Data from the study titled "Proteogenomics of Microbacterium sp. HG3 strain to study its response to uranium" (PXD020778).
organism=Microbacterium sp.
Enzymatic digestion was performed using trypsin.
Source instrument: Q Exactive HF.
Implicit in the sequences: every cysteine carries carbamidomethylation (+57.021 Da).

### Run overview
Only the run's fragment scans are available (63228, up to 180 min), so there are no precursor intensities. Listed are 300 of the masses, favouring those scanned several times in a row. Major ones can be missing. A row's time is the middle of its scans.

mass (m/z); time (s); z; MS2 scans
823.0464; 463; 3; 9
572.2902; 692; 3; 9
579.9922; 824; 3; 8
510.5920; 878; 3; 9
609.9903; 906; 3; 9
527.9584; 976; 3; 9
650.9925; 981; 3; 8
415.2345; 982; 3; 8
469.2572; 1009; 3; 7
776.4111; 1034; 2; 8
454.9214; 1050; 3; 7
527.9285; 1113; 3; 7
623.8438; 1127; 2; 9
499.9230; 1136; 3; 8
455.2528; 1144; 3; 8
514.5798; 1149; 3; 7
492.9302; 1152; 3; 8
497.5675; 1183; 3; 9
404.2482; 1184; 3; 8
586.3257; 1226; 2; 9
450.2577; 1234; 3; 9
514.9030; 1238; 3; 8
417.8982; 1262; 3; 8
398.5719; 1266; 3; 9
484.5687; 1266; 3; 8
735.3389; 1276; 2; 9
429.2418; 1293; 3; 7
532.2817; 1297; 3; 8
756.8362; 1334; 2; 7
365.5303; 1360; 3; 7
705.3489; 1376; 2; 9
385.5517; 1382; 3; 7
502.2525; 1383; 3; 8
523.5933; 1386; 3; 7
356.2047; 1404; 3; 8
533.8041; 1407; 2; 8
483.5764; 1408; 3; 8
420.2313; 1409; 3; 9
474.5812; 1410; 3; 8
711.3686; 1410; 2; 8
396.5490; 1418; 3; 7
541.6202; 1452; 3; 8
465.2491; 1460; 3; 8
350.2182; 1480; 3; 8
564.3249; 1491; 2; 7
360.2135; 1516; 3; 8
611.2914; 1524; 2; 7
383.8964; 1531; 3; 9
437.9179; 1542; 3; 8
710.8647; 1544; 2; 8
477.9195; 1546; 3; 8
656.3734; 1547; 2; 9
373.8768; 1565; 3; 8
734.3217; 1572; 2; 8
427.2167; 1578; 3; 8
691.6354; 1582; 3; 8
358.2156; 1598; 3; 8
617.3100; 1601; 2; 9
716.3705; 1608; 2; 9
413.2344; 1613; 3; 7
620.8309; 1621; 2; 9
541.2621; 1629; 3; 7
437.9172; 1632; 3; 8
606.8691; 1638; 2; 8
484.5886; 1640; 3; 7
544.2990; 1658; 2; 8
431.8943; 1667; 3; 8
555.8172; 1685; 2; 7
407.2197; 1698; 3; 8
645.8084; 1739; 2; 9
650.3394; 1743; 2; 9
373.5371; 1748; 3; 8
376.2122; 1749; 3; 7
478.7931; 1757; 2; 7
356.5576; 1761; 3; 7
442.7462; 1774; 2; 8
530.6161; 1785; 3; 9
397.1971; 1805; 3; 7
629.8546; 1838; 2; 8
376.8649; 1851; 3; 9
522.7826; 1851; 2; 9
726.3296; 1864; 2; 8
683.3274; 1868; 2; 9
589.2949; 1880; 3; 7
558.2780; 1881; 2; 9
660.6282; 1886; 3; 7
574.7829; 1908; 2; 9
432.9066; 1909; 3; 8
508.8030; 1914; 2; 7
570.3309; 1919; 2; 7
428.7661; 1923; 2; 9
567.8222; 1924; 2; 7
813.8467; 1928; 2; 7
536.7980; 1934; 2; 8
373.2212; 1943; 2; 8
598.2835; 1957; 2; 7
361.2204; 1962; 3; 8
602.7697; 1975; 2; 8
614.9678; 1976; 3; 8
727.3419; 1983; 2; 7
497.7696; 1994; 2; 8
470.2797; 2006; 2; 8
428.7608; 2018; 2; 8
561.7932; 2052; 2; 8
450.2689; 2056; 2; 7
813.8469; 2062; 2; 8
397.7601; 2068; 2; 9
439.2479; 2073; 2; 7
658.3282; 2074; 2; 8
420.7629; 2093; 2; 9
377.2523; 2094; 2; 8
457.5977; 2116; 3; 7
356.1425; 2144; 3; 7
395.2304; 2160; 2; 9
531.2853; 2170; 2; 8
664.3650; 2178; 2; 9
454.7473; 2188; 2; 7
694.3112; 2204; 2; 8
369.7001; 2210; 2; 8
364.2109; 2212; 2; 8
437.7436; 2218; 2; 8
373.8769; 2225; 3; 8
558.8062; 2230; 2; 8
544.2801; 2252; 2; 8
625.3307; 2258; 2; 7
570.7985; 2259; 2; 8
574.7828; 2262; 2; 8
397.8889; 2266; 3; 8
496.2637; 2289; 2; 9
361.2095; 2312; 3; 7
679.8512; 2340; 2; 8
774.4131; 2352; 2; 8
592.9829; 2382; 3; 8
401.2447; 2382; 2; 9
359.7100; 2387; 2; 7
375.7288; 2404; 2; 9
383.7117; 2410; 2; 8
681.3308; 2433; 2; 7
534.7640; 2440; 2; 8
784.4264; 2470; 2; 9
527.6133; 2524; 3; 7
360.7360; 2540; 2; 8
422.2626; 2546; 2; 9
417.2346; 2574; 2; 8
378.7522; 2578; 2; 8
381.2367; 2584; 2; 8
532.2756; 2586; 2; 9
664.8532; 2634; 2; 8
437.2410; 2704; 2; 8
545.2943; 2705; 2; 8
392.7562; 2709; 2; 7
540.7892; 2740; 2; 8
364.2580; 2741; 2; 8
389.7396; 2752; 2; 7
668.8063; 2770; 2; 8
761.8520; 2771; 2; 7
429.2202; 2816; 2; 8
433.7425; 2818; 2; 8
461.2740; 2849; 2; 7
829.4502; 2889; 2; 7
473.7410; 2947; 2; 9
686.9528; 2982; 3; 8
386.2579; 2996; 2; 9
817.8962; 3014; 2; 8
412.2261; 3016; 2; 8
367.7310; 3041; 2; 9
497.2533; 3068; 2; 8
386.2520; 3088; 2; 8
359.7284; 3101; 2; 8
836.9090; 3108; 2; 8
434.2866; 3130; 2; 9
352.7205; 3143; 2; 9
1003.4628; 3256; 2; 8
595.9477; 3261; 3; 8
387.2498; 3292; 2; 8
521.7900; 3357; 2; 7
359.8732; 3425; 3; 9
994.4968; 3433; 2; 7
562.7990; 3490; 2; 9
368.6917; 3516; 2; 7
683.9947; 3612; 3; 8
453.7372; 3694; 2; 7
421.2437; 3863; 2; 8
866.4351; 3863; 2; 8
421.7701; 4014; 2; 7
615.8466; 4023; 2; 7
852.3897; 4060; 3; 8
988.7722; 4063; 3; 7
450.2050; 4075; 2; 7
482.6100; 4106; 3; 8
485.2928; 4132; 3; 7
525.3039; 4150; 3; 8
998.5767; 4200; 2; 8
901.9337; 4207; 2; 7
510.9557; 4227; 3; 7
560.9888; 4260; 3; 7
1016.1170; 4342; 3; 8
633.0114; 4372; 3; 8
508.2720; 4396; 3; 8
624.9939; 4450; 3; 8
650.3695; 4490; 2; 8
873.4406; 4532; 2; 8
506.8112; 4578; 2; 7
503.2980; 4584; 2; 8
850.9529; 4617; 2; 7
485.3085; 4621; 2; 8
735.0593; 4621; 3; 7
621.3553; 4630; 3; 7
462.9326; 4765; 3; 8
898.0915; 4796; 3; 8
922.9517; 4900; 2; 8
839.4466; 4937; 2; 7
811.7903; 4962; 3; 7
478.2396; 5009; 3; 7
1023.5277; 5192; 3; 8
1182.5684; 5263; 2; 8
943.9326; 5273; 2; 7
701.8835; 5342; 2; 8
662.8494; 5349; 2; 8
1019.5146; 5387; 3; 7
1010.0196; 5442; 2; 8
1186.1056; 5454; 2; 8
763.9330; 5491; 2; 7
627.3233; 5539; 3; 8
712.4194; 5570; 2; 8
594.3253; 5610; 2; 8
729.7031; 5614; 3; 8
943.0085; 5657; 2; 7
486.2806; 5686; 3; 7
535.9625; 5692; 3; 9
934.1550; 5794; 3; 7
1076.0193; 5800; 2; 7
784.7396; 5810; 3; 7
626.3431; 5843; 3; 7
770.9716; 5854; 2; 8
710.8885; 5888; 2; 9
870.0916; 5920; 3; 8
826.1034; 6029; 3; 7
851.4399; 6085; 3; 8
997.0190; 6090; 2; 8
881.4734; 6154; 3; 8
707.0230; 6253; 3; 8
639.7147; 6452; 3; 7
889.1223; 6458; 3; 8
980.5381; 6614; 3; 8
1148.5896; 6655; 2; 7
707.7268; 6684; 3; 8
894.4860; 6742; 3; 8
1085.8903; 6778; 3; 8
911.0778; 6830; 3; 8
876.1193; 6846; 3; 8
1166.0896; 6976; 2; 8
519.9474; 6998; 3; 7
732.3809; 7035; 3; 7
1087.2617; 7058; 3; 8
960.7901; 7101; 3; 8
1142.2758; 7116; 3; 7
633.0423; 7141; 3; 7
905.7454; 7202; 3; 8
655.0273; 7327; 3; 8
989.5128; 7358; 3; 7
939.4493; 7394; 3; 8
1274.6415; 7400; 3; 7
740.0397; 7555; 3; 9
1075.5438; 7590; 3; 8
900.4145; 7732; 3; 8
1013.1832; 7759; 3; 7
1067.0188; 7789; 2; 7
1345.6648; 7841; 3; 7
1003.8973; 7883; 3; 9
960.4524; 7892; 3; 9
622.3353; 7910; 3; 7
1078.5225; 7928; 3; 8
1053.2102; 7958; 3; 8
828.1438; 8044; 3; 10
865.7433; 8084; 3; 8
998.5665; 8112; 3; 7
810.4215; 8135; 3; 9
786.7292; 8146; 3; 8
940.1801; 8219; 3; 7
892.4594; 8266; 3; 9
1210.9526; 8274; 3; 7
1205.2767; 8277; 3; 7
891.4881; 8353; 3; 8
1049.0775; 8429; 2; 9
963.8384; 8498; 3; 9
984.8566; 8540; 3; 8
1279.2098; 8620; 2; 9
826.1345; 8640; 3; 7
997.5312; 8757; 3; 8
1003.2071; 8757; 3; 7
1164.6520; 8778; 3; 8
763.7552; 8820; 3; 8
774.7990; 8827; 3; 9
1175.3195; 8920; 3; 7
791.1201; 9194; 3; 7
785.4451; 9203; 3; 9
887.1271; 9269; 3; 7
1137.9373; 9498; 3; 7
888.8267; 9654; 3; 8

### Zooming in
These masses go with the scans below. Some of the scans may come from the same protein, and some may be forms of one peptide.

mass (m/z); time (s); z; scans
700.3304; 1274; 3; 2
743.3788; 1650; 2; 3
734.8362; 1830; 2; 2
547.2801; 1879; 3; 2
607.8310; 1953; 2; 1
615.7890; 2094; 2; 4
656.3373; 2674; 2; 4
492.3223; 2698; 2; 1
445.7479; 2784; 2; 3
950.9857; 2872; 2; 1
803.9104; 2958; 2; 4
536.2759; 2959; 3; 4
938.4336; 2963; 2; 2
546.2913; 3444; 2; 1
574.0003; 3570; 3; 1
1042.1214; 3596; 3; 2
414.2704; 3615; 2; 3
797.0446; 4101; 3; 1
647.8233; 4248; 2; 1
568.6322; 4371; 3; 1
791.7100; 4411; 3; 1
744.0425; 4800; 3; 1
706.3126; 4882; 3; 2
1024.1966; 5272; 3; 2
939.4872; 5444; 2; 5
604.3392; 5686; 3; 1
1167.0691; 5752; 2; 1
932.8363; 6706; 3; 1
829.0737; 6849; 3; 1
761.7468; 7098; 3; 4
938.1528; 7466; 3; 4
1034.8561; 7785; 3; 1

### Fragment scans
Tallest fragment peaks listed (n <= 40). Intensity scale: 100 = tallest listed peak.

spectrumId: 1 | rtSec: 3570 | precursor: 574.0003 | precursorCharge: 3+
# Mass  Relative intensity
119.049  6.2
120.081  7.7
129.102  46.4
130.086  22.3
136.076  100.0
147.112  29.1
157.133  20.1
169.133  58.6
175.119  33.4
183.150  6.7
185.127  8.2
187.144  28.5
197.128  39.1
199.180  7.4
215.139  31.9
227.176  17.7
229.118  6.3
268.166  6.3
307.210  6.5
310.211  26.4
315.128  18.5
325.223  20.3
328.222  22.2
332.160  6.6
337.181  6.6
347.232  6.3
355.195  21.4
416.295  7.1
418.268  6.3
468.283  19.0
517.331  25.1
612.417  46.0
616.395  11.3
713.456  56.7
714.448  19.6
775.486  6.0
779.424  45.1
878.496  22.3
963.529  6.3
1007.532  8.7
Fragment assignments: 129.102 is y1-H2O; 130.086 is y1-NH3; 147.112 is y1; 307.210 is b3-H2O; 310.211 is VPL internal; 325.223 is b3; 355.195 is PVSA internal; 468.283 is PVSAI internal; 517.331 is y5; 616.395 is y6; 713.456 is y7; 779.424 is b7; 878.496 is b8; 1007.532 is b9
Candidates:
* KPVPLDEVEPVSAIVK, fairly high, 90%
Source protein: Glutamate synthase (MLI01_18760, A0A4Y4B5C8, Microbacterium maritypicum)

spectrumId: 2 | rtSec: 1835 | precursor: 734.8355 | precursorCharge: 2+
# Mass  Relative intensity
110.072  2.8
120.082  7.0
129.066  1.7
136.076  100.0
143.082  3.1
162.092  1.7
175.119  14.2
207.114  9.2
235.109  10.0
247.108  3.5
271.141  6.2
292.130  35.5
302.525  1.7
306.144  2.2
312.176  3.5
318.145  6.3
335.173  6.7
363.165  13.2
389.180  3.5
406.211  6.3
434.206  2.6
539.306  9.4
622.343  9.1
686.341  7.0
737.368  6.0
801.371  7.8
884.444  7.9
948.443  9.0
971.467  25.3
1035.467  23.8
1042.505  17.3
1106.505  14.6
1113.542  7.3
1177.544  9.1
Fragment assignments: 110.072 is imm(H); 120.082 is imm(F); 129.066 is b2; 136.076 is imm(Y); 143.082 is AA internal; 175.119 is y1; 207.114 is AY-CO internal; 235.109 is AY internal; 292.130 is b3; 306.144 is AYA internal; 312.176 is y2; 335.173 is a4; 363.165 is b4; 406.211 is a5; 434.206 is b5; 539.306 is y5; 622.343 is y6-CH4SO; 686.341 is y6; 737.368 is y7-CH4SO; 801.371 is y7; 884.444 is y8-CH4SO; 948.443 is y8; 971.467 is y9-CH4SO; 1035.467 is y9; 1042.505 is y10-CH4SO; 1106.505 is y10; 1113.542 is y11-CH4SO; 1177.544 is y11
Candidates:
* GAYAASFDM[+15.9949]GGLHR, high, 99%
Source protein: FAD-dependent oxidoreductase (NMQ05_14310, A0ACD4B479, Microbacterium maritypicum)

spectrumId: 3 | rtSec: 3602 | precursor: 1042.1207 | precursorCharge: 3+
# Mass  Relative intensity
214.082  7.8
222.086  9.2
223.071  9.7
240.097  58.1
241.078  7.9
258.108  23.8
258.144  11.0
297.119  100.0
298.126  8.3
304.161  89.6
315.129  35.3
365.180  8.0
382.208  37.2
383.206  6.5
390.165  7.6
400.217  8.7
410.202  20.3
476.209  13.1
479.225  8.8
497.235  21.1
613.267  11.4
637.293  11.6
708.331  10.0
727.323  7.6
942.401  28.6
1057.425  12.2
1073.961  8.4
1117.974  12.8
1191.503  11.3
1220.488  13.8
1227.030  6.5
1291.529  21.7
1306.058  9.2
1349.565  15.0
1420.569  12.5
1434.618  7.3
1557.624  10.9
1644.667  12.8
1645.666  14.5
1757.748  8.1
Fragment assignments: 240.097 is b2-H2O; 241.078 is b2-NH3; 258.108 is b2; 258.144 is GLS internal; 297.119 is b3-H2O; 304.161 is y2; 315.129 is b3; 390.165 is PYE internal; 410.202 is b4-H2O; 476.209 is y4; 497.235 is b5-H2O; 613.267 is y5; 942.401 is y8; 1057.425 is y9; 1073.961 is y18^2; 1220.488 is y10; 1291.529 is y11; 1420.569 is y12; 1557.624 is y13; 1644.667 is y14; 1645.666 is y14 13C; 1757.748 is y15
Candidates:
* EQGLSGTAFSPYELSHEAYDNTNHGDER, high, 99%
Source protein: FAD-dependent oxidoreductase (NMQ05_14310, A0ACD4B479, Microbacterium maritypicum)

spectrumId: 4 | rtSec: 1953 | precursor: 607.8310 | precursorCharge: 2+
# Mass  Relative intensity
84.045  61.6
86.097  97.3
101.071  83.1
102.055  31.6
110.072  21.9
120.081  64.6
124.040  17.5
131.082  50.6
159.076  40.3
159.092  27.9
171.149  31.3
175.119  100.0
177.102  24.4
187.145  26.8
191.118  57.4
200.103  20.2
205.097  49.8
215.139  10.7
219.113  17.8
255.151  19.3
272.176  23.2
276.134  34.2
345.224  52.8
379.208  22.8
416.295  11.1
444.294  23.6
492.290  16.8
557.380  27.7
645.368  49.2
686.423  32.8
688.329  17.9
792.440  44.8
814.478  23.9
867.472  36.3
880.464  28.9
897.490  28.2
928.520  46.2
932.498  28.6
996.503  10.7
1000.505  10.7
Fragment assignments: 84.045 is imm(E-H2O); 86.097 is imm(L/I); 101.071 is imm(Q); 102.055 is imm(E); 131.082 is a2; 159.076 is b2; 175.119 is y1; 345.224 is y3; 444.294 is y4; 557.380 is y5; 686.423 is y6; 814.478 is y7; 928.520 is y8
Candidates:
* SAQNQELVGLR, high, 99%

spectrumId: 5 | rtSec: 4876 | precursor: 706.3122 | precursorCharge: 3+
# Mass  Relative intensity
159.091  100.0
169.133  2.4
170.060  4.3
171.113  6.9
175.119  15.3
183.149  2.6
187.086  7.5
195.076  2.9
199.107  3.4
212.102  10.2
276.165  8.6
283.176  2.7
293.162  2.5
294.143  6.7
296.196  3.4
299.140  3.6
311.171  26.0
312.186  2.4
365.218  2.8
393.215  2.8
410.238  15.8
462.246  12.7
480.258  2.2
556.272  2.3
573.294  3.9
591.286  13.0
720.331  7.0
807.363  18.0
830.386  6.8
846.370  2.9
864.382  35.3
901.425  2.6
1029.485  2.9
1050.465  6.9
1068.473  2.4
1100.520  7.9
Fragment assignments: 159.091 is imm(W); 175.119 is y1; 195.076 is b2-NH3; 212.102 is b2; 276.165 is y2; 283.176 is a3; 293.162 is b3-H2O; 294.143 is b3-NH3; 296.196 is PVV internal; 311.171 is b3; 393.215 is b4-NH3; 410.238 is b4; 462.246 is y3; 556.272 is b5-NH3; 591.286 is y4; 720.331 is y5; 807.363 is y6; 846.370 is y7-H2O; 864.382 is y7; 1050.465 is y8
Candidates:
* NPVVYYESDWGSEEWTR, high, 99%
Source protein: FAD-dependent oxidoreductase (NMQ05_14310, A0ACD4B479, Microbacterium maritypicum)

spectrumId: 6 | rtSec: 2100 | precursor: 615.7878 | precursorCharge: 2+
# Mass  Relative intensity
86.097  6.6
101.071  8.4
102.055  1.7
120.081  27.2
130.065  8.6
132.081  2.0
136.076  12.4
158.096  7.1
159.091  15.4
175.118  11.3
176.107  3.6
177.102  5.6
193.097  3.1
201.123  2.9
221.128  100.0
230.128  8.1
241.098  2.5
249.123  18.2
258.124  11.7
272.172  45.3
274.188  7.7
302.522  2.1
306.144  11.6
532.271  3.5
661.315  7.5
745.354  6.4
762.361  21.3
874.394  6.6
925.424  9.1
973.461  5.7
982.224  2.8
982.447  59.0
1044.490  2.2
Fragment assignments: 102.055 is imm(E); 120.081 is imm(F); 136.076 is imm(Y); 175.118 is y1; 221.128 is a2; 249.123 is b2; 274.188 is y2; 306.144 is b3; 532.271 is y4; 661.315 is y5; 762.361 is y6; 925.424 is y7; 982.447 is y8
Candidates:
* TFGYTEEEVR, high, 99%
Source protein: Glutamate synthase (MLI01_18760, A0A4Y4B5C8, Microbacterium maritypicum)

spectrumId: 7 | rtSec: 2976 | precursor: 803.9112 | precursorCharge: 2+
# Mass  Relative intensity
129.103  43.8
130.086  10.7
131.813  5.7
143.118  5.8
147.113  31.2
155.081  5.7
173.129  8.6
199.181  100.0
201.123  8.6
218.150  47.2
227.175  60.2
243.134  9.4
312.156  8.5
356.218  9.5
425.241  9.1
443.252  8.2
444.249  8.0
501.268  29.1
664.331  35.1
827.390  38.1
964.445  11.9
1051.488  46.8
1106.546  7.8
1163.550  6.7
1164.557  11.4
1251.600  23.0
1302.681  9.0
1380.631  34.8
Fragment assignments: 129.103 is y1-H2O; 130.086 is y1-NH3; 147.113 is y1; 155.081 is GP internal; 199.181 is a2; 201.123 is y2-NH3; 218.150 is y2; 227.175 is b2; 243.134 is LE internal; 356.218 is b3; 425.241 is b4-H2O; 443.252 is b4; 444.249 is y4; 501.268 is y5; 664.331 is y6; 827.390 is y7; 964.445 is y8; 1051.488 is y9; 1106.546 is b9; 1164.557 is y10; 1251.600 is y11; 1380.631 is y12
Candidates:
* ILESLSHYYGPEAK, high, 99%
Source protein: FAD-dependent oxidoreductase (NMQ05_14310, A0ACD4B479, Microbacterium maritypicum)

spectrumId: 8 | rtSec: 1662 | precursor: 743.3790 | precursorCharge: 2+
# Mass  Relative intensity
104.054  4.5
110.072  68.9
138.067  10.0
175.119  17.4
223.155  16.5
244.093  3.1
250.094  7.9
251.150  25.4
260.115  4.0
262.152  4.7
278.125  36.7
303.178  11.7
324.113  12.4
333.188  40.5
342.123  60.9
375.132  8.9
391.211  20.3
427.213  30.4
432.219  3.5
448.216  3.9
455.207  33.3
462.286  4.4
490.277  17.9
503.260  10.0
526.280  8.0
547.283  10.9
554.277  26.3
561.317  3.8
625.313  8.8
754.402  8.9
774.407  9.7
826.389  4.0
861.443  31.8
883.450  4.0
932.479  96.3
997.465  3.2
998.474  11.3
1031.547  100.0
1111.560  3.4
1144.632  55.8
Fragment assignments: 104.054 is imm(M); 110.072 is imm(H); 175.119 is y1; 223.155 is HL-CO internal; 251.150 is HL internal; 262.152 is y2; 278.125 is b3-CH4SO; 324.113 is b3-H2O; 333.188 is y3; 342.123 is b3; 391.211 is b4-CH4SO; 427.213 is a4; 448.216 is y4; 455.207 is b4; 490.277 is b5-CH4SO; 526.280 is a5; 547.283 is y5; 554.277 is b5; 561.317 is b6-CH4SO; 625.313 is b6; 774.407 is y7; 826.389 is b8; 861.443 is y8; 932.479 is y9; 1031.547 is y10; 1144.632 is y11
Candidates:
* M[+15.9949]GHLVASNIVDASR, high, 99%
Source protein: FAD-dependent oxidoreductase (NMQ05_14310, A0ACD4B479, Microbacterium maritypicum)

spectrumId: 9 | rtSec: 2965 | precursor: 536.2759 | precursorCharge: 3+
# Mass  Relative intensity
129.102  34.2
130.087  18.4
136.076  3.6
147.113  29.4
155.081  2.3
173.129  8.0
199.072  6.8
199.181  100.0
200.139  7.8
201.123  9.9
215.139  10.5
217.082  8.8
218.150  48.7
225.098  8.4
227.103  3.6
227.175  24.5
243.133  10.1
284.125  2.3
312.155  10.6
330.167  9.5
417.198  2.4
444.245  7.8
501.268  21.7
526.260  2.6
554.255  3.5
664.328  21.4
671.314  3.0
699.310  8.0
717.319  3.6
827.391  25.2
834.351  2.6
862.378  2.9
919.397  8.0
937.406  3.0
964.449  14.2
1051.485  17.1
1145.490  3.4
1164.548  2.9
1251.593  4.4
Same neutral mass as scan 7, at another charge and at about the same time. Shared peaks include that scan's y2, y4, y5, y6, y7, y8, y9 and y11.
Fragment assignments: 129.102 is y1-H2O; 130.087 is y1-NH3; 136.076 is imm(Y); 147.113 is y1; 155.081 is GP internal; 199.072 is ES-H2O internal; 199.181 is a2; 200.139 is y2-H2O; 201.123 is y2-NH3; 215.139 is LE-CO internal; 217.082 is ES internal; 218.150 is y2; 225.098 is SH internal; 227.103 is PE internal; 227.175 is b2; 243.133 is LE internal; 284.125 is GPE internal; 330.167 is y3-NH3; 417.198 is ESLS internal; 444.245 is y4; 501.268 is y5; 664.328 is y6; 827.391 is y7; 964.449 is y8; 1051.485 is y9; 1251.593 is y11
Candidates:
* ILESLSHYYGPEAK, high, 99%
Source protein: FAD-dependent oxidoreductase (NMQ05_14310, A0ACD4B479, Microbacterium maritypicum)

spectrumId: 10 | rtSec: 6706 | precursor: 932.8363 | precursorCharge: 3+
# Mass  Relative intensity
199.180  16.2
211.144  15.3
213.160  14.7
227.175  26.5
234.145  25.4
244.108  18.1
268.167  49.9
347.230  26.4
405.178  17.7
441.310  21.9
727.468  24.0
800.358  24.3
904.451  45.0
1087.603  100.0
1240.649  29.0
Fragment assignments: 199.180 is a2; 211.144 is PL internal; 213.160 is VL internal; 227.175 is b2; 234.145 is y2; 268.167 is PLG internal; 347.230 is y3; 441.310 is b4; 727.468 is y7; 1087.603 is y11; 1240.649 is b12
Candidates:
* ILLTPMGQTGVEPLGAMGSDTPIAVLSK, fairly high, 90%
Source protein: Glutamate synthase (MLI01_18760, A0A4Y4B5C8, Microbacterium maritypicum)

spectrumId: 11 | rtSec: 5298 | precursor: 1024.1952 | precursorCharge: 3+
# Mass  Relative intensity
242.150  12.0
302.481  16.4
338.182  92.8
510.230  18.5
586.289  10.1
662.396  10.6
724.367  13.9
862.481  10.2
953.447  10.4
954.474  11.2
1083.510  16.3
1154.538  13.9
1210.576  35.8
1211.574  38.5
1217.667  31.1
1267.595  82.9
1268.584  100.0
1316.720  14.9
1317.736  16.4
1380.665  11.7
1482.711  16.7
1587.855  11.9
Fragment assignments: no ion series assigned
Candidates: not identified
Part of the spectrum fits: LQLAHVAEAQGVVAAETIGGAETQTLGDYR (3+), giving 242.150 is b2; 338.182 is y2; 510.230 is y4; 662.396 is b6; 724.367 is y6; 862.481 is b8; 1210.576 is y11; 1217.667 is b12; 1267.595 is y12; 1587.855 is b16

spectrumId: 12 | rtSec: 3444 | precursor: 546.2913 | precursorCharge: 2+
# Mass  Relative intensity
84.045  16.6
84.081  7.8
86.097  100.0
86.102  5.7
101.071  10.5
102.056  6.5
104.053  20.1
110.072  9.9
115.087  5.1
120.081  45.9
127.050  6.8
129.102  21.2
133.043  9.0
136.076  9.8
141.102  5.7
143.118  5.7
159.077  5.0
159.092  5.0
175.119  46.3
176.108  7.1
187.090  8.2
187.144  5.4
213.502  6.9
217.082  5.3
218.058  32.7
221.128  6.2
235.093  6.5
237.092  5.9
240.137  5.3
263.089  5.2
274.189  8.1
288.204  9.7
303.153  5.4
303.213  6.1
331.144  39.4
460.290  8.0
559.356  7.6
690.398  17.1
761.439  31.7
Fragment assignments: 86.097 is imm(L/I); 104.053 is imm(M); 133.043 is a1; 175.119 is y1; 218.058 is b2; 288.204 is y2; 303.153 is a3; 331.144 is b3; 460.290 is y4; 559.356 is y5; 690.398 is y6; 761.439 is y7
Candidates:
* CGLAMVATLR, high, 99%
Source protein: Glutamate synthase (MLI01_18760, A0A4Y4B5C8, Microbacterium maritypicum)

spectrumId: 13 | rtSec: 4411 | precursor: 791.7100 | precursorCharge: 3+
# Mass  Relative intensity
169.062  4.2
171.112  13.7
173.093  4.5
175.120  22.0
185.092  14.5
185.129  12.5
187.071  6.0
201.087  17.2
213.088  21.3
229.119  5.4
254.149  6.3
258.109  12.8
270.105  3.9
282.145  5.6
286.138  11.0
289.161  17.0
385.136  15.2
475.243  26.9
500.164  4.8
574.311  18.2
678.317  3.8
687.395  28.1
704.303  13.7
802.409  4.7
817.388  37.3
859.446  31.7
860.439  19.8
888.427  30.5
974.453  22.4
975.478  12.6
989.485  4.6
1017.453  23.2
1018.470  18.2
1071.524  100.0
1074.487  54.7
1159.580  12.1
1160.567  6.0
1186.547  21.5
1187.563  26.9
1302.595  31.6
Fragment assignments: 169.062 is EG-H2O internal; 171.112 is GI internal; 173.093 is EA-CO internal; 175.120 is y1; 185.092 is DP-CO internal; 185.129 is AL internal; 187.071 is EG internal; 201.087 is EA internal; 213.088 is DP internal; 229.119 is ID internal; 258.109 is AEG internal; 286.138 is GID internal; 289.161 is y2; 385.136 is DPDG internal; 475.243 is y3; 574.311 is y4; 687.395 is y5; 704.303 is b6; 802.409 is y6; 817.388 is b7; 859.446 is y7; 888.427 is b8; 974.453 is y8; 1017.453 is b9; 1071.524 is y9; 1074.487 is b10; 1159.580 is a11; 1186.547 is y10; 1187.563 is b11; 1302.595 is b12
Candidates:
* SMREEALAEGIDPDGDIVWNR, high, 99%
Source protein: Glutamate synthase (MLI01_18760, A0A4Y4B5C8, Microbacterium maritypicum)

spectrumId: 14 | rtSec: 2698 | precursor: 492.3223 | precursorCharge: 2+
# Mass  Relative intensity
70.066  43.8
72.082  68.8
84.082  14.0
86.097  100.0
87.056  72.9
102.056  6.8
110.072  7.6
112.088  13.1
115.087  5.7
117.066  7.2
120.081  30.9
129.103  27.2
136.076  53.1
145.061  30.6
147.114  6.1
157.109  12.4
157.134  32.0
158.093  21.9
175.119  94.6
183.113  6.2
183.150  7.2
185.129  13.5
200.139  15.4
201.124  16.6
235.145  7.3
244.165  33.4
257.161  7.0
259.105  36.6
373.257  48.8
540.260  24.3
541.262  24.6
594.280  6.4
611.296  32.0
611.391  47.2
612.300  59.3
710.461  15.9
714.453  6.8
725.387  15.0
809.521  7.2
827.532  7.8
Fragment assignments: 72.082 is imm(V); 86.097 is imm(L/I); 112.088 is imm(R-NH3); 157.109 is y1-H2O; 158.093 is y1-NH3; 175.119 is y1; 257.161 is y2-NH3; 373.257 is y3; 611.391 is b5; 710.461 is b6; 714.453 is y6; 809.521 is b7; 827.532 is y7
Candidates:
* RLLIDVVR, high, 99%
Source protein: Phosphoribosylglycinamide formyltransferase (purN, A0ACD4B9G1, Microbacterium maritypicum)

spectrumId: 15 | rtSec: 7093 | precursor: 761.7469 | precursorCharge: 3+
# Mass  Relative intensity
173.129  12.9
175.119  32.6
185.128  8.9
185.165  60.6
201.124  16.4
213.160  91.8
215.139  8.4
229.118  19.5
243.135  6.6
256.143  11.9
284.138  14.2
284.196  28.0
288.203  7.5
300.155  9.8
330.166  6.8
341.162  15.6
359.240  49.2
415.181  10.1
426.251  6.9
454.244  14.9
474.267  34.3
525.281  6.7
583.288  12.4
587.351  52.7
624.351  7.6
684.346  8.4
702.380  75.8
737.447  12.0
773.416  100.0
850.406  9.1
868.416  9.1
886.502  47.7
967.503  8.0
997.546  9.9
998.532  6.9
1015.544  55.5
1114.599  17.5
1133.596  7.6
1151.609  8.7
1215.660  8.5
Fragment assignments: 173.129 is TV-CO internal; 175.119 is y1; 185.128 is LA internal; 185.165 is a2; 201.124 is TV internal; 213.160 is b2; 215.139 is IE-CO internal; 229.118 is VE internal; 243.135 is IE internal; 256.143 is PW-CO internal; 284.138 is PW internal; 284.196 is b3; 288.203 is y2; 300.155 is GIE internal; 330.166 is TVE internal; 341.162 is PWG internal; 359.240 is y3; 415.181 is ADID internal; 454.244 is PWGI internal; 474.267 is y4; 583.288 is PWGIE internal; 587.351 is y5; 624.351 is b6; 702.380 is y6; 773.416 is y7; 886.502 is y8; 1015.544 is y9; 1151.609 is b11-H2O; 1215.660 is y11
Candidates:
* VLAPWGIETTTVELADIDALR, high, 99%

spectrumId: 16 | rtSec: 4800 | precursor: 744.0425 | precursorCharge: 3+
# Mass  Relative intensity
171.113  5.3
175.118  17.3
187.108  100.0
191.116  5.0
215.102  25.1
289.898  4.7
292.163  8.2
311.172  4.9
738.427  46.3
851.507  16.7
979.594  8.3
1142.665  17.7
Fragment assignments: 171.113 is VA internal; 175.118 is y1; 187.108 is a2; 215.102 is b2; 292.163 is YK internal; 738.427 is y7; 851.507 is y8; 979.594 is y9; 1142.665 is y10
Candidates:
* DVEDGVADGMVYKLPLAANPR, fairly high, 90%

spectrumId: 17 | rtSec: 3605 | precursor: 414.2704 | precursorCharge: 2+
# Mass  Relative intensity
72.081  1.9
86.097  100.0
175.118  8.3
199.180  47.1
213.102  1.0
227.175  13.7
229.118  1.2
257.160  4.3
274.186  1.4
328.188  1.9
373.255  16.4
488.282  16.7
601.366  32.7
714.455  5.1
Against scan 14, this peptide measures about 156.10 Da lighter. Shared peaks include scan 14's y1, y3 and y6.
Fragment assignments: 72.081 is imm(V); 86.097 is imm(L/I); 175.118 is y1; 199.180 is a2; 227.175 is b2; 229.118 is ID internal; 257.160 is y2-NH3; 274.186 is y2; 328.188 is IDV internal; 373.255 is y3; 488.282 is y4; 601.366 is y5; 714.455 is y6
Candidates:
* LLIDVVR, high, 99%
Source protein: Phosphoribosylglycinamide formyltransferase (purN, A0ACD4B9G1, Microbacterium maritypicum)

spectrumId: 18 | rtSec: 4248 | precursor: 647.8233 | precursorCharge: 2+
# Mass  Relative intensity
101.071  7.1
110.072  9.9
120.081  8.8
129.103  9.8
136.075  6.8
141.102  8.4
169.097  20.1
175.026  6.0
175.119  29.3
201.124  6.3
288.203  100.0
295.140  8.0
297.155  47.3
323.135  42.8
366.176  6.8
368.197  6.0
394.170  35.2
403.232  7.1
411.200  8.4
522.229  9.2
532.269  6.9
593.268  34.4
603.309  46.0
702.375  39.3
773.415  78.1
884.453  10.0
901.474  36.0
Fragment assignments: 101.071 is imm(Q); 141.102 is PA-CO internal; 169.097 is PA internal; 175.119 is y1; 288.203 is y2; 295.140 is a3; 297.155 is PAQ internal; 323.135 is b3; 366.176 is a4; 394.170 is b4; 403.232 is y3; 411.200 is NPAQ internal; 522.229 is b5; 532.269 is y4; 593.268 is b6; 603.309 is y5; 702.375 is y6; 773.415 is y7; 884.453 is y8-NH3; 901.474 is y8
Candidates:
* [-17.0265]-QNPAQAVAEDIR, high, 98%
Source protein: Transporter (MLI01_23500, A0A4Y4B6H5, Microbacterium maritypicum)

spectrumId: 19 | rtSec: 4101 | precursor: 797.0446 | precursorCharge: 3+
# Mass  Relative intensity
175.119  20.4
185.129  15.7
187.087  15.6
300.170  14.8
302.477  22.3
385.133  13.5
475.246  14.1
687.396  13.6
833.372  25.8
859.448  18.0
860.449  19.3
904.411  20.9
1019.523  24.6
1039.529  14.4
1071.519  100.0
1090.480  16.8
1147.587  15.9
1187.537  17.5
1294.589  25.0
Compared with scan 13, the neutral mass is about 16.00 Da heavier. Shared peaks include that scan's y1, y3, y5, y7 and y9. Moved by the same mass: that scan's b8 to 904.411, b10 to 1090.480.
Fragment assignments: 175.119 is y1; 185.129 is AL internal; 187.087 is b3-H2O^2; 385.133 is DPDG internal; 475.246 is y3; 687.396 is y5; 833.372 is b7; 859.448 is y7; 860.449 is y7 13C; 904.411 is b8; 1071.519 is y9; 1090.480 is b10
Candidates:
* SM[+15.9949]REEALAEGIDPDGDIVWNR, fairly high, 90%
Source protein: Glutamate synthase (MLI01_18760, A0A4Y4B5C8, Microbacterium maritypicum)

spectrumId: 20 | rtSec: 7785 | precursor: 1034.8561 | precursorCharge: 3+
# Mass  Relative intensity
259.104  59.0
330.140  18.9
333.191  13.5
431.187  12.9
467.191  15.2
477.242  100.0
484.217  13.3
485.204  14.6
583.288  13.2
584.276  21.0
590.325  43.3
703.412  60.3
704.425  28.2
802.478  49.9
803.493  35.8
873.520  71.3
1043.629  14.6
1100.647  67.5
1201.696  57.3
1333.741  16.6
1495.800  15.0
Fragment assignments: 259.104 is b3; 330.140 is b4; 333.191 is y3; 431.187 is b5; 477.242 is y5; 484.217 is b6-H2O; 485.204 is b6-NH3; 583.288 is b7-H2O; 584.276 is b7-NH3; 590.325 is y6; 703.412 is y7; 802.478 is y8; 873.520 is y9; 1043.629 is y11; 1100.647 is y12; 1201.696 is y13; 1495.800 is y15
Candidates:
* NSGATAVVEGVGDHALEYMTGGLAVILGSTGR, fairly high, 90%
Source protein: Glutamate synthase (MLI01_18760, A0A4Y4B5C8, Microbacterium maritypicum)

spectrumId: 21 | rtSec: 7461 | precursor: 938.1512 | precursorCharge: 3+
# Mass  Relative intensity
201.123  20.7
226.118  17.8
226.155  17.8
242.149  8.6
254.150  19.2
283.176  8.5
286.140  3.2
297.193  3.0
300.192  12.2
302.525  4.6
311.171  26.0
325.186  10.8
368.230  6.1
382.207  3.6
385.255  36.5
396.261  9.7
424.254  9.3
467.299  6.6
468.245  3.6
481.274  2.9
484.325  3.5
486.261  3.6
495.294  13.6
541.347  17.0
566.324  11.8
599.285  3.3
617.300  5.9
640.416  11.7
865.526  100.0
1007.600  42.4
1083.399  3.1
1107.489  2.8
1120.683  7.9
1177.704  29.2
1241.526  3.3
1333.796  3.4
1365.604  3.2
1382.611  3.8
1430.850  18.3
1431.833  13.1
Fragment assignments: 201.123 is b2; 226.118 is PQ internal; 242.149 is GLA internal; 254.150 is PGV internal; 286.140 is VAD internal; 300.192 is b3; 311.171 is PGVG internal; 325.186 is PQV internal; 368.230 is y3-NH3; 382.207 is PQVG internal; 385.255 is y3; 424.254 is PGVGL internal; 467.299 is y4-NH3; 468.245 is b5-H2O; 481.274 is PQVGV internal; 484.325 is y4; 486.261 is b5; 495.294 is PGVGLA internal; 541.347 is y5; 599.285 is b6-H2O; 617.300 is b6; 640.416 is y6; 865.526 is y8; 1007.600 is y10; 1107.489 is b10-H2O; 1120.683 is y11; 1177.704 is y12; 1333.796 is y14; 1382.611 is b13; 1430.850 is y15
Candidates:
* SLVADMFETMDAAPGVGLAAPQVGVPLR, high, 99%

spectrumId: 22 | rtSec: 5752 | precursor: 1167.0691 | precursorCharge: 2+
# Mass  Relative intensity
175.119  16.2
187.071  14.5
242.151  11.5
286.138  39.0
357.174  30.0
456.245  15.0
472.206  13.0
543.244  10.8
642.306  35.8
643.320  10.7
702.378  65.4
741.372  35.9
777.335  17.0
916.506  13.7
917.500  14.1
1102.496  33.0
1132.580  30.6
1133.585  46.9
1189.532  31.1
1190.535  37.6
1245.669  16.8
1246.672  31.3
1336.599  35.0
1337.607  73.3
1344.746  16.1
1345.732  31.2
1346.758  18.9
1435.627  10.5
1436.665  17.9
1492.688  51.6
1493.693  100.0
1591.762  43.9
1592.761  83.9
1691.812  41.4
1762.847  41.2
Fragment assignments: 175.119 is y1; 187.071 is b2; 242.151 is AVA internal; 286.138 is b3; 357.174 is DAVA internal; 472.206 is b5; 543.244 is y4-H2O; 642.306 is b7; 741.372 is b8; 777.335 is y6; 1102.496 is y9; 1189.532 is y10; 1190.535 is y10 13C; 1336.599 is y11; 1337.607 is y11 13C; 1492.688 is y13; 1493.693 is y13 13C; 1591.762 is y14; 1592.761 is y14 13C
Candidates:
* GEVDAVAVVGVFSPIDESQEER at M+1, high, 98%

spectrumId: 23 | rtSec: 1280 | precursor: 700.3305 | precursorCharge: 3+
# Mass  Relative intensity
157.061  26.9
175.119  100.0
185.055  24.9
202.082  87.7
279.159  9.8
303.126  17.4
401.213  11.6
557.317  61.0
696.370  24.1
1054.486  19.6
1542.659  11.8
Fragment assignments: 175.119 is y1; 185.055 is b2-NH3; 202.082 is b2; 279.159 is y4^2; 303.126 is b3; 557.317 is y4; 696.370 is PDRLVD internal; 1542.659 is b15
Candidates:
* SNTGEGGEDPDRLVDPERR, low, 60%
Source protein: Glutamate synthase (MLI01_18760, A0A4Y4B5C8, Microbacterium maritypicum), if the peptide is right

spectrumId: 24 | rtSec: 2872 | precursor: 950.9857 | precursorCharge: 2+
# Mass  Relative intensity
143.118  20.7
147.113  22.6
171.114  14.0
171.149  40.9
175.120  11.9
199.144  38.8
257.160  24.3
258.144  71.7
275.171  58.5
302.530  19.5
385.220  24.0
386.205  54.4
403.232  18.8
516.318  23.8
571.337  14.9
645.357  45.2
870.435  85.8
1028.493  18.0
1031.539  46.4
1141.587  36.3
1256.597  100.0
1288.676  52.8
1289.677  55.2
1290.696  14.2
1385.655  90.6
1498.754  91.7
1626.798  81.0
Fragment assignments: 143.118 is a2; 147.113 is y1; 171.114 is b2; 257.160 is y2-H2O; 258.144 is a3; 275.171 is y2; 385.220 is y3-H2O; 386.205 is y3-NH3; 403.232 is y3; 516.318 is y4; 645.357 is y5; 870.435 is b8; 1028.493 is b10; 1031.539 is y9; 1141.587 is b11; 1256.597 is b12; 1385.655 is b13; 1498.754 is b14; 1626.798 is b15
Candidates:
* AVDALREDGTLDELQQK, high, 99%
Source protein: Amino acid ABC transporter substrate-binding protein (DC432_12475, A0A2T7W9W0, Microbacterium testaceum)

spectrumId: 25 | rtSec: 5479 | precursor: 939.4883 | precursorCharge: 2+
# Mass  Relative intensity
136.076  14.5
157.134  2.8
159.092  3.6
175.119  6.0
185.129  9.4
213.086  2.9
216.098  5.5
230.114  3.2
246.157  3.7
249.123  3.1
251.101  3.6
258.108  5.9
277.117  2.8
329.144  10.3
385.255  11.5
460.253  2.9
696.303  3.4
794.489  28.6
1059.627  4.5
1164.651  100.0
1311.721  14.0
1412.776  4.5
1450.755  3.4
Fragment assignments: 136.076 is imm(Y); 157.134 is LA-CO internal; 159.092 is imm(W); 175.119 is y1; 185.129 is LA internal; 216.098 is TN internal; 249.123 is TF internal; 251.101 is b2; 385.255 is y3; 696.303 is b6-H2O; 794.489 is y7; 1164.651 is y10; 1311.721 is y11; 1412.776 is y12
Candidates:
* YSTNTFPSWPLAQPLR, fairly high, 90%
Source protein: Glutamate synthase (MLI01_18760, A0A4Y4B5C8, Microbacterium maritypicum)

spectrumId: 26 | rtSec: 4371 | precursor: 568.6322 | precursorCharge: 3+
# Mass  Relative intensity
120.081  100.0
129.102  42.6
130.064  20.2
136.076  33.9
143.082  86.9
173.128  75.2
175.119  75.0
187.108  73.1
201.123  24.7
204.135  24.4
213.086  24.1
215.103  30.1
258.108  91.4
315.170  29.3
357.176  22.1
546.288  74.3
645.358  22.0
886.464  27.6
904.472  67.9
Fragment assignments: 129.102 is y1-H2O; 143.082 is b2; 173.128 is TV-CO internal; 187.108 is y2-NH3; 201.123 is TV internal; 204.135 is y2; 215.103 is DV internal; 258.108 is b3; 315.170 is y3-NH3; 357.176 is b4; 546.288 is y5; 645.358 is y6; 886.464 is y9-H2O; 904.472 is y9
Candidates:
* AADVLETVTGTVDVQGK at M+1, fairly high, 90%

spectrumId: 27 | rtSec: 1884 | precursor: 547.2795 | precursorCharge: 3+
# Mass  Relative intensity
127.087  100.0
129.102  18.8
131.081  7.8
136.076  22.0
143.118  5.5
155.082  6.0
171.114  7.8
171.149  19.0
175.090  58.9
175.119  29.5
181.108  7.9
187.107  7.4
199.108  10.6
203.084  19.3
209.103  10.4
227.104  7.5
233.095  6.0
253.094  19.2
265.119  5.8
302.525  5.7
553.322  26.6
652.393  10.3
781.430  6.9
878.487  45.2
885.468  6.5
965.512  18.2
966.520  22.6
Fragment assignments: 143.118 is GI-CO internal; 171.114 is GI internal; 175.090 is a2; 175.119 is y1; 181.108 is AH-CO internal; 199.108 is PE-CO internal; 203.084 is b2; 209.103 is AH internal; 227.104 is PE internal; 233.095 is MT internal; 553.322 is y5; 652.393 is y6; 781.430 is y7; 878.487 is y8; 965.512 is y9
Candidates:
* AMTGGSGISPEVAAHVR, fairly high, 90%

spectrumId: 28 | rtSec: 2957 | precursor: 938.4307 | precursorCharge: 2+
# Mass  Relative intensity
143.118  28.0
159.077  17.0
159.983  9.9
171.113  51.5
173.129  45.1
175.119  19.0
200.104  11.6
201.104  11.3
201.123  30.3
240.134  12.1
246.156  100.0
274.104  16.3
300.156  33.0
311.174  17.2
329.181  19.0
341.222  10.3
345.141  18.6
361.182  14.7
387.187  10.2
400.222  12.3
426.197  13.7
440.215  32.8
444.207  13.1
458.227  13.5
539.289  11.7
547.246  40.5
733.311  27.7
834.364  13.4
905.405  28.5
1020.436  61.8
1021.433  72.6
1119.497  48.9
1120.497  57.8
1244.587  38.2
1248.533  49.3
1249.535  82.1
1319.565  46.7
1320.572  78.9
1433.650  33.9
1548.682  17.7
Fragment assignments: 143.118 is a2; 159.077 is AS internal; 171.113 is b2; 175.119 is y1; 240.134 is b3-H2O; 246.156 is y2; 274.104 is SAD internal; 300.156 is ADL internal; 311.174 is b4-H2O; 329.181 is b4; 345.141 is ASAD internal; 361.182 is y3; 387.187 is SADL internal; 426.197 is b5-H2O; 444.207 is b5; 539.289 is b6-H2O; 547.246 is y5; 733.311 is y7; 834.364 is y8; 905.405 is y9; 1020.436 is y10; 1021.433 is y10 13C; 1119.497 is y11; 1120.497 is y11 13C; 1248.533 is y12; 1319.565 is y13
Candidates:
* VASADLAEVDATADADDAR, high, 99%

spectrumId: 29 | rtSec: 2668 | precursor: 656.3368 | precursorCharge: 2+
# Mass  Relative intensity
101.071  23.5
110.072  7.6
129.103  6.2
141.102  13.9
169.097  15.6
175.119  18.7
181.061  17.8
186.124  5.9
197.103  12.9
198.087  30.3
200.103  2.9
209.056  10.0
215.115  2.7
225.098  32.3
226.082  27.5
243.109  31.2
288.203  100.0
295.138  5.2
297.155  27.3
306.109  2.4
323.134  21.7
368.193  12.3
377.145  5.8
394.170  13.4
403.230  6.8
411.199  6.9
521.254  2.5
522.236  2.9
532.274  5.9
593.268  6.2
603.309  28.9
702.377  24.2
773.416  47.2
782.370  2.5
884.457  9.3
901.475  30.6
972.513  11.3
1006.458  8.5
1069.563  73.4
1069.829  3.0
Against scan 18, the neutral mass is about 17.03 Da heavier. Shared peaks include that scan's y1, y2, y3, y4, y5, y6, y7 and y8. Moved by the same mass: that scan's b4 to 411.199.
Fragment assignments: 101.071 is a1; 141.102 is PA-CO internal; 169.097 is PA internal; 175.119 is y1; 200.103 is AQ internal; 215.115 is a2; 225.098 is b2-H2O; 226.082 is b2-NH3; 243.109 is b2; 288.203 is y2; 297.155 is PAQ internal; 323.134 is b3-NH3; 368.193 is PAQA internal; 394.170 is b4-NH3; 403.230 is y3; 411.199 is b4; 522.236 is b5-NH3; 532.274 is y4; 593.268 is b6-NH3; 603.309 is y5; 702.377 is y6; 773.416 is y7; 901.475 is y8; 972.513 is y9; 1006.458 is b10-H2O; 1069.563 is y10
Candidates:
* QNPAQAVAEDIR, high, 99%
Source protein: Transporter (MLI01_23500, A0A4Y4B6H5, Microbacterium maritypicum)

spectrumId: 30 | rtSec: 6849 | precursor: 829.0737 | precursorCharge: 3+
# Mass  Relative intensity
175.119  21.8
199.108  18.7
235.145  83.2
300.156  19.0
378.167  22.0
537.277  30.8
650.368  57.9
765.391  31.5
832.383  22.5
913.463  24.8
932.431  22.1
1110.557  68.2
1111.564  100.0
Fragment assignments: 175.119 is y1; 199.108 is PT internal; 235.145 is a2; 378.167 is b3; 537.277 is y4; 650.368 is y5; 765.391 is y6; 1110.557 is y9; 1111.564 is y9 13C
Candidates:
* VYDNPWGVLTNNPTFDIQSFR at M+2, medium, 75%
* VYDN[+0.9840]PWGVLTNNPTFDIQSFR at M+1, very low, 10%

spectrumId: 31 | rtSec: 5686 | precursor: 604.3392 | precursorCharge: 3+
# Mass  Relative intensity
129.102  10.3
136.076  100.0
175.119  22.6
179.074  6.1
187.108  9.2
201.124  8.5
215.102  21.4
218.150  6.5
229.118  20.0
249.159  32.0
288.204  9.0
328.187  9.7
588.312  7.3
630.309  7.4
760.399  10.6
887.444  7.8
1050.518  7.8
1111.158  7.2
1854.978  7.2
Fragment assignments: 175.119 is y1; 187.108 is a2; 215.102 is b2; 288.204 is y2; 328.187 is b3; 588.312 is y5; 760.399 is y7
Candidates:
* DVLIIGAGAAGLTAANDLR, fairly high, 90%
Source protein: FAD-dependent oxidoreductase (NMQ05_14310, A0ACD4B479, Microbacterium maritypicum)

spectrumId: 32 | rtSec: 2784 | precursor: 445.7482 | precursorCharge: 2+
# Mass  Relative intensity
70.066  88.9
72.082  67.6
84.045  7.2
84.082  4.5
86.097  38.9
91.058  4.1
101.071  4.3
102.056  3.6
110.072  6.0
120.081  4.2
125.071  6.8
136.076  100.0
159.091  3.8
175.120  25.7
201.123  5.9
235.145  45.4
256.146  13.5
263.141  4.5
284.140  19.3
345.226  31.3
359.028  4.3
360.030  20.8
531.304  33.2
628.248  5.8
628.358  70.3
Fragment assignments: 70.066 is imm(P); 72.082 is imm(V); 136.076 is imm(Y); 159.091 is imm(W); 175.120 is y1; 235.145 is a2; 256.146 is PW-CO internal; 263.141 is b2; 284.140 is PW internal; 345.226 is y3; 531.304 is y4; 628.358 is y5
Candidates:
* VYPWVAR, high, 98%
Source protein: Glutamate synthase (MLI01_18760, A0A4Y4B5C8, Microbacterium maritypicum)

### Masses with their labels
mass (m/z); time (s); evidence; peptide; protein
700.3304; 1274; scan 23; SNTGEGGEDPDRLVDPERR (uncertain); Glutamate synthase (A0A4Y4B5C8), if the peptide is right
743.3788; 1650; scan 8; M[+15.9949]GHLVASNIVDASR; FAD-dependent oxidoreductase (A0ACD4B479)
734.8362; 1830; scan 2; GAYAASFDM[+15.9949]GGLHR; FAD-dependent oxidoreductase (A0ACD4B479)
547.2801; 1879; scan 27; AMTGGSGISPEVAAHVR; -
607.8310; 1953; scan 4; SAQNQELVGLR; -
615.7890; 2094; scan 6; TFGYTEEEVR; Glutamate synthase (A0A4Y4B5C8)
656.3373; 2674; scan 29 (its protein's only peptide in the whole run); QNPAQAVAEDIR; Transporter (A0A4Y4B6H5) (rests on one peptide)
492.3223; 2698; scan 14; RLLIDVVR; purN
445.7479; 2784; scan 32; VYPWVAR; Glutamate synthase (A0A4Y4B5C8)
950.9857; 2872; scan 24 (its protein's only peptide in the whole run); AVDALREDGTLDELQQK; Amino acid ABC transporter substrate-binding protein (A0A2T7W9W0) (rests on one peptide)
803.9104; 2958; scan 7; ILESLSHYYGPEAK; FAD-dependent oxidoreductase (A0ACD4B479)
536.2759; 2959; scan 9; ILESLSHYYGPEAK; FAD-dependent oxidoreductase (A0ACD4B479)
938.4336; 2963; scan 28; VASADLAEVDATADADDAR; -
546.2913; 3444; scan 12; CGLAMVATLR; Glutamate synthase (A0A4Y4B5C8)
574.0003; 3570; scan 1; KPVPLDEVEPVSAIVK; Glutamate synthase (A0A4Y4B5C8)
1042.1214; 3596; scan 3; EQGLSGTAFSPYELSHEAYDNTNHGDER; FAD-dependent oxidoreductase (A0ACD4B479)
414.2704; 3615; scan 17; LLIDVVR; purN
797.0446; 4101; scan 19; SM[+15.9949]REEALAEGIDPDGDIVWNR; Glutamate synthase (A0A4Y4B5C8)
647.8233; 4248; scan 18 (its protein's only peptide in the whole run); [-17.0265]-QNPAQAVAEDIR; Transporter (A0A4Y4B6H5) (rests on one peptide)
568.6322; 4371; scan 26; AADVLETVTGTVDVQGK at M+1; -
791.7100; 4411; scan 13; SMREEALAEGIDPDGDIVWNR; Glutamate synthase (A0A4Y4B5C8)
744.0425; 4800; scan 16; DVEDGVADGMVYKLPLAANPR; -
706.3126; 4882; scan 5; NPVVYYESDWGSEEWTR; FAD-dependent oxidoreductase (A0ACD4B479)
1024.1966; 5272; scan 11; unlabelled; -
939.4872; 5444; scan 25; YSTNTFPSWPLAQPLR; Glutamate synthase (A0A4Y4B5C8)
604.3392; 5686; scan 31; DVLIIGAGAAGLTAANDLR; FAD-dependent oxidoreductase (A0ACD4B479)
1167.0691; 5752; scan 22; GEVDAVAVVGVFSPIDESQEER at M+1; -
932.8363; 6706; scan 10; ILLTPMGQTGVEPLGAMGSDTPIAVLSK; Glutamate synthase (A0A4Y4B5C8)
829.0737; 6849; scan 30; VYDNPWGVLTNNPTFDIQSFR at M+2 (uncertain); -
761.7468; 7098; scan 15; VLAPWGIETTTVELADIDALR; -
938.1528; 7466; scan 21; SLVADMFETMDAAPGVGLAAPQVGVPLR; -
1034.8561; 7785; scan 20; NSGATAVVEGVGDHALEYMTGGLAVILGSTGR; Glutamate synthase (A0A4Y4B5C8)

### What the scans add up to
- Scans 1, 6, 10, 12, 13, 19, 20, 25 and 32: 8 peptides of Glutamate synthase (MLI01_18760, A0A4Y4B5C8, Microbacterium maritypicum). These scans cover residues 29-38, 236-251, 473-510, 868-883, 977-983, 1380-1411 and 1498-1518 of its 1525 residues. Scan 23 may belong here too.
- Scans 2, 3, 5, 7, 8, 9 and 31: 6 peptides of FAD-dependent oxidoreductase (NMQ05_14310, A0ACD4B479, Microbacterium maritypicum). These scans cover residues 7-25, 307-334, 361-405 and 438-451 of its 460 residues.
- Scans 14 and 17: 2 peptides of Phosphoribosylglycinamide formyltransferase (purN, A0ACD4B9G1, Microbacterium maritypicum). These scans cover residues 175-182 of its 195 residues.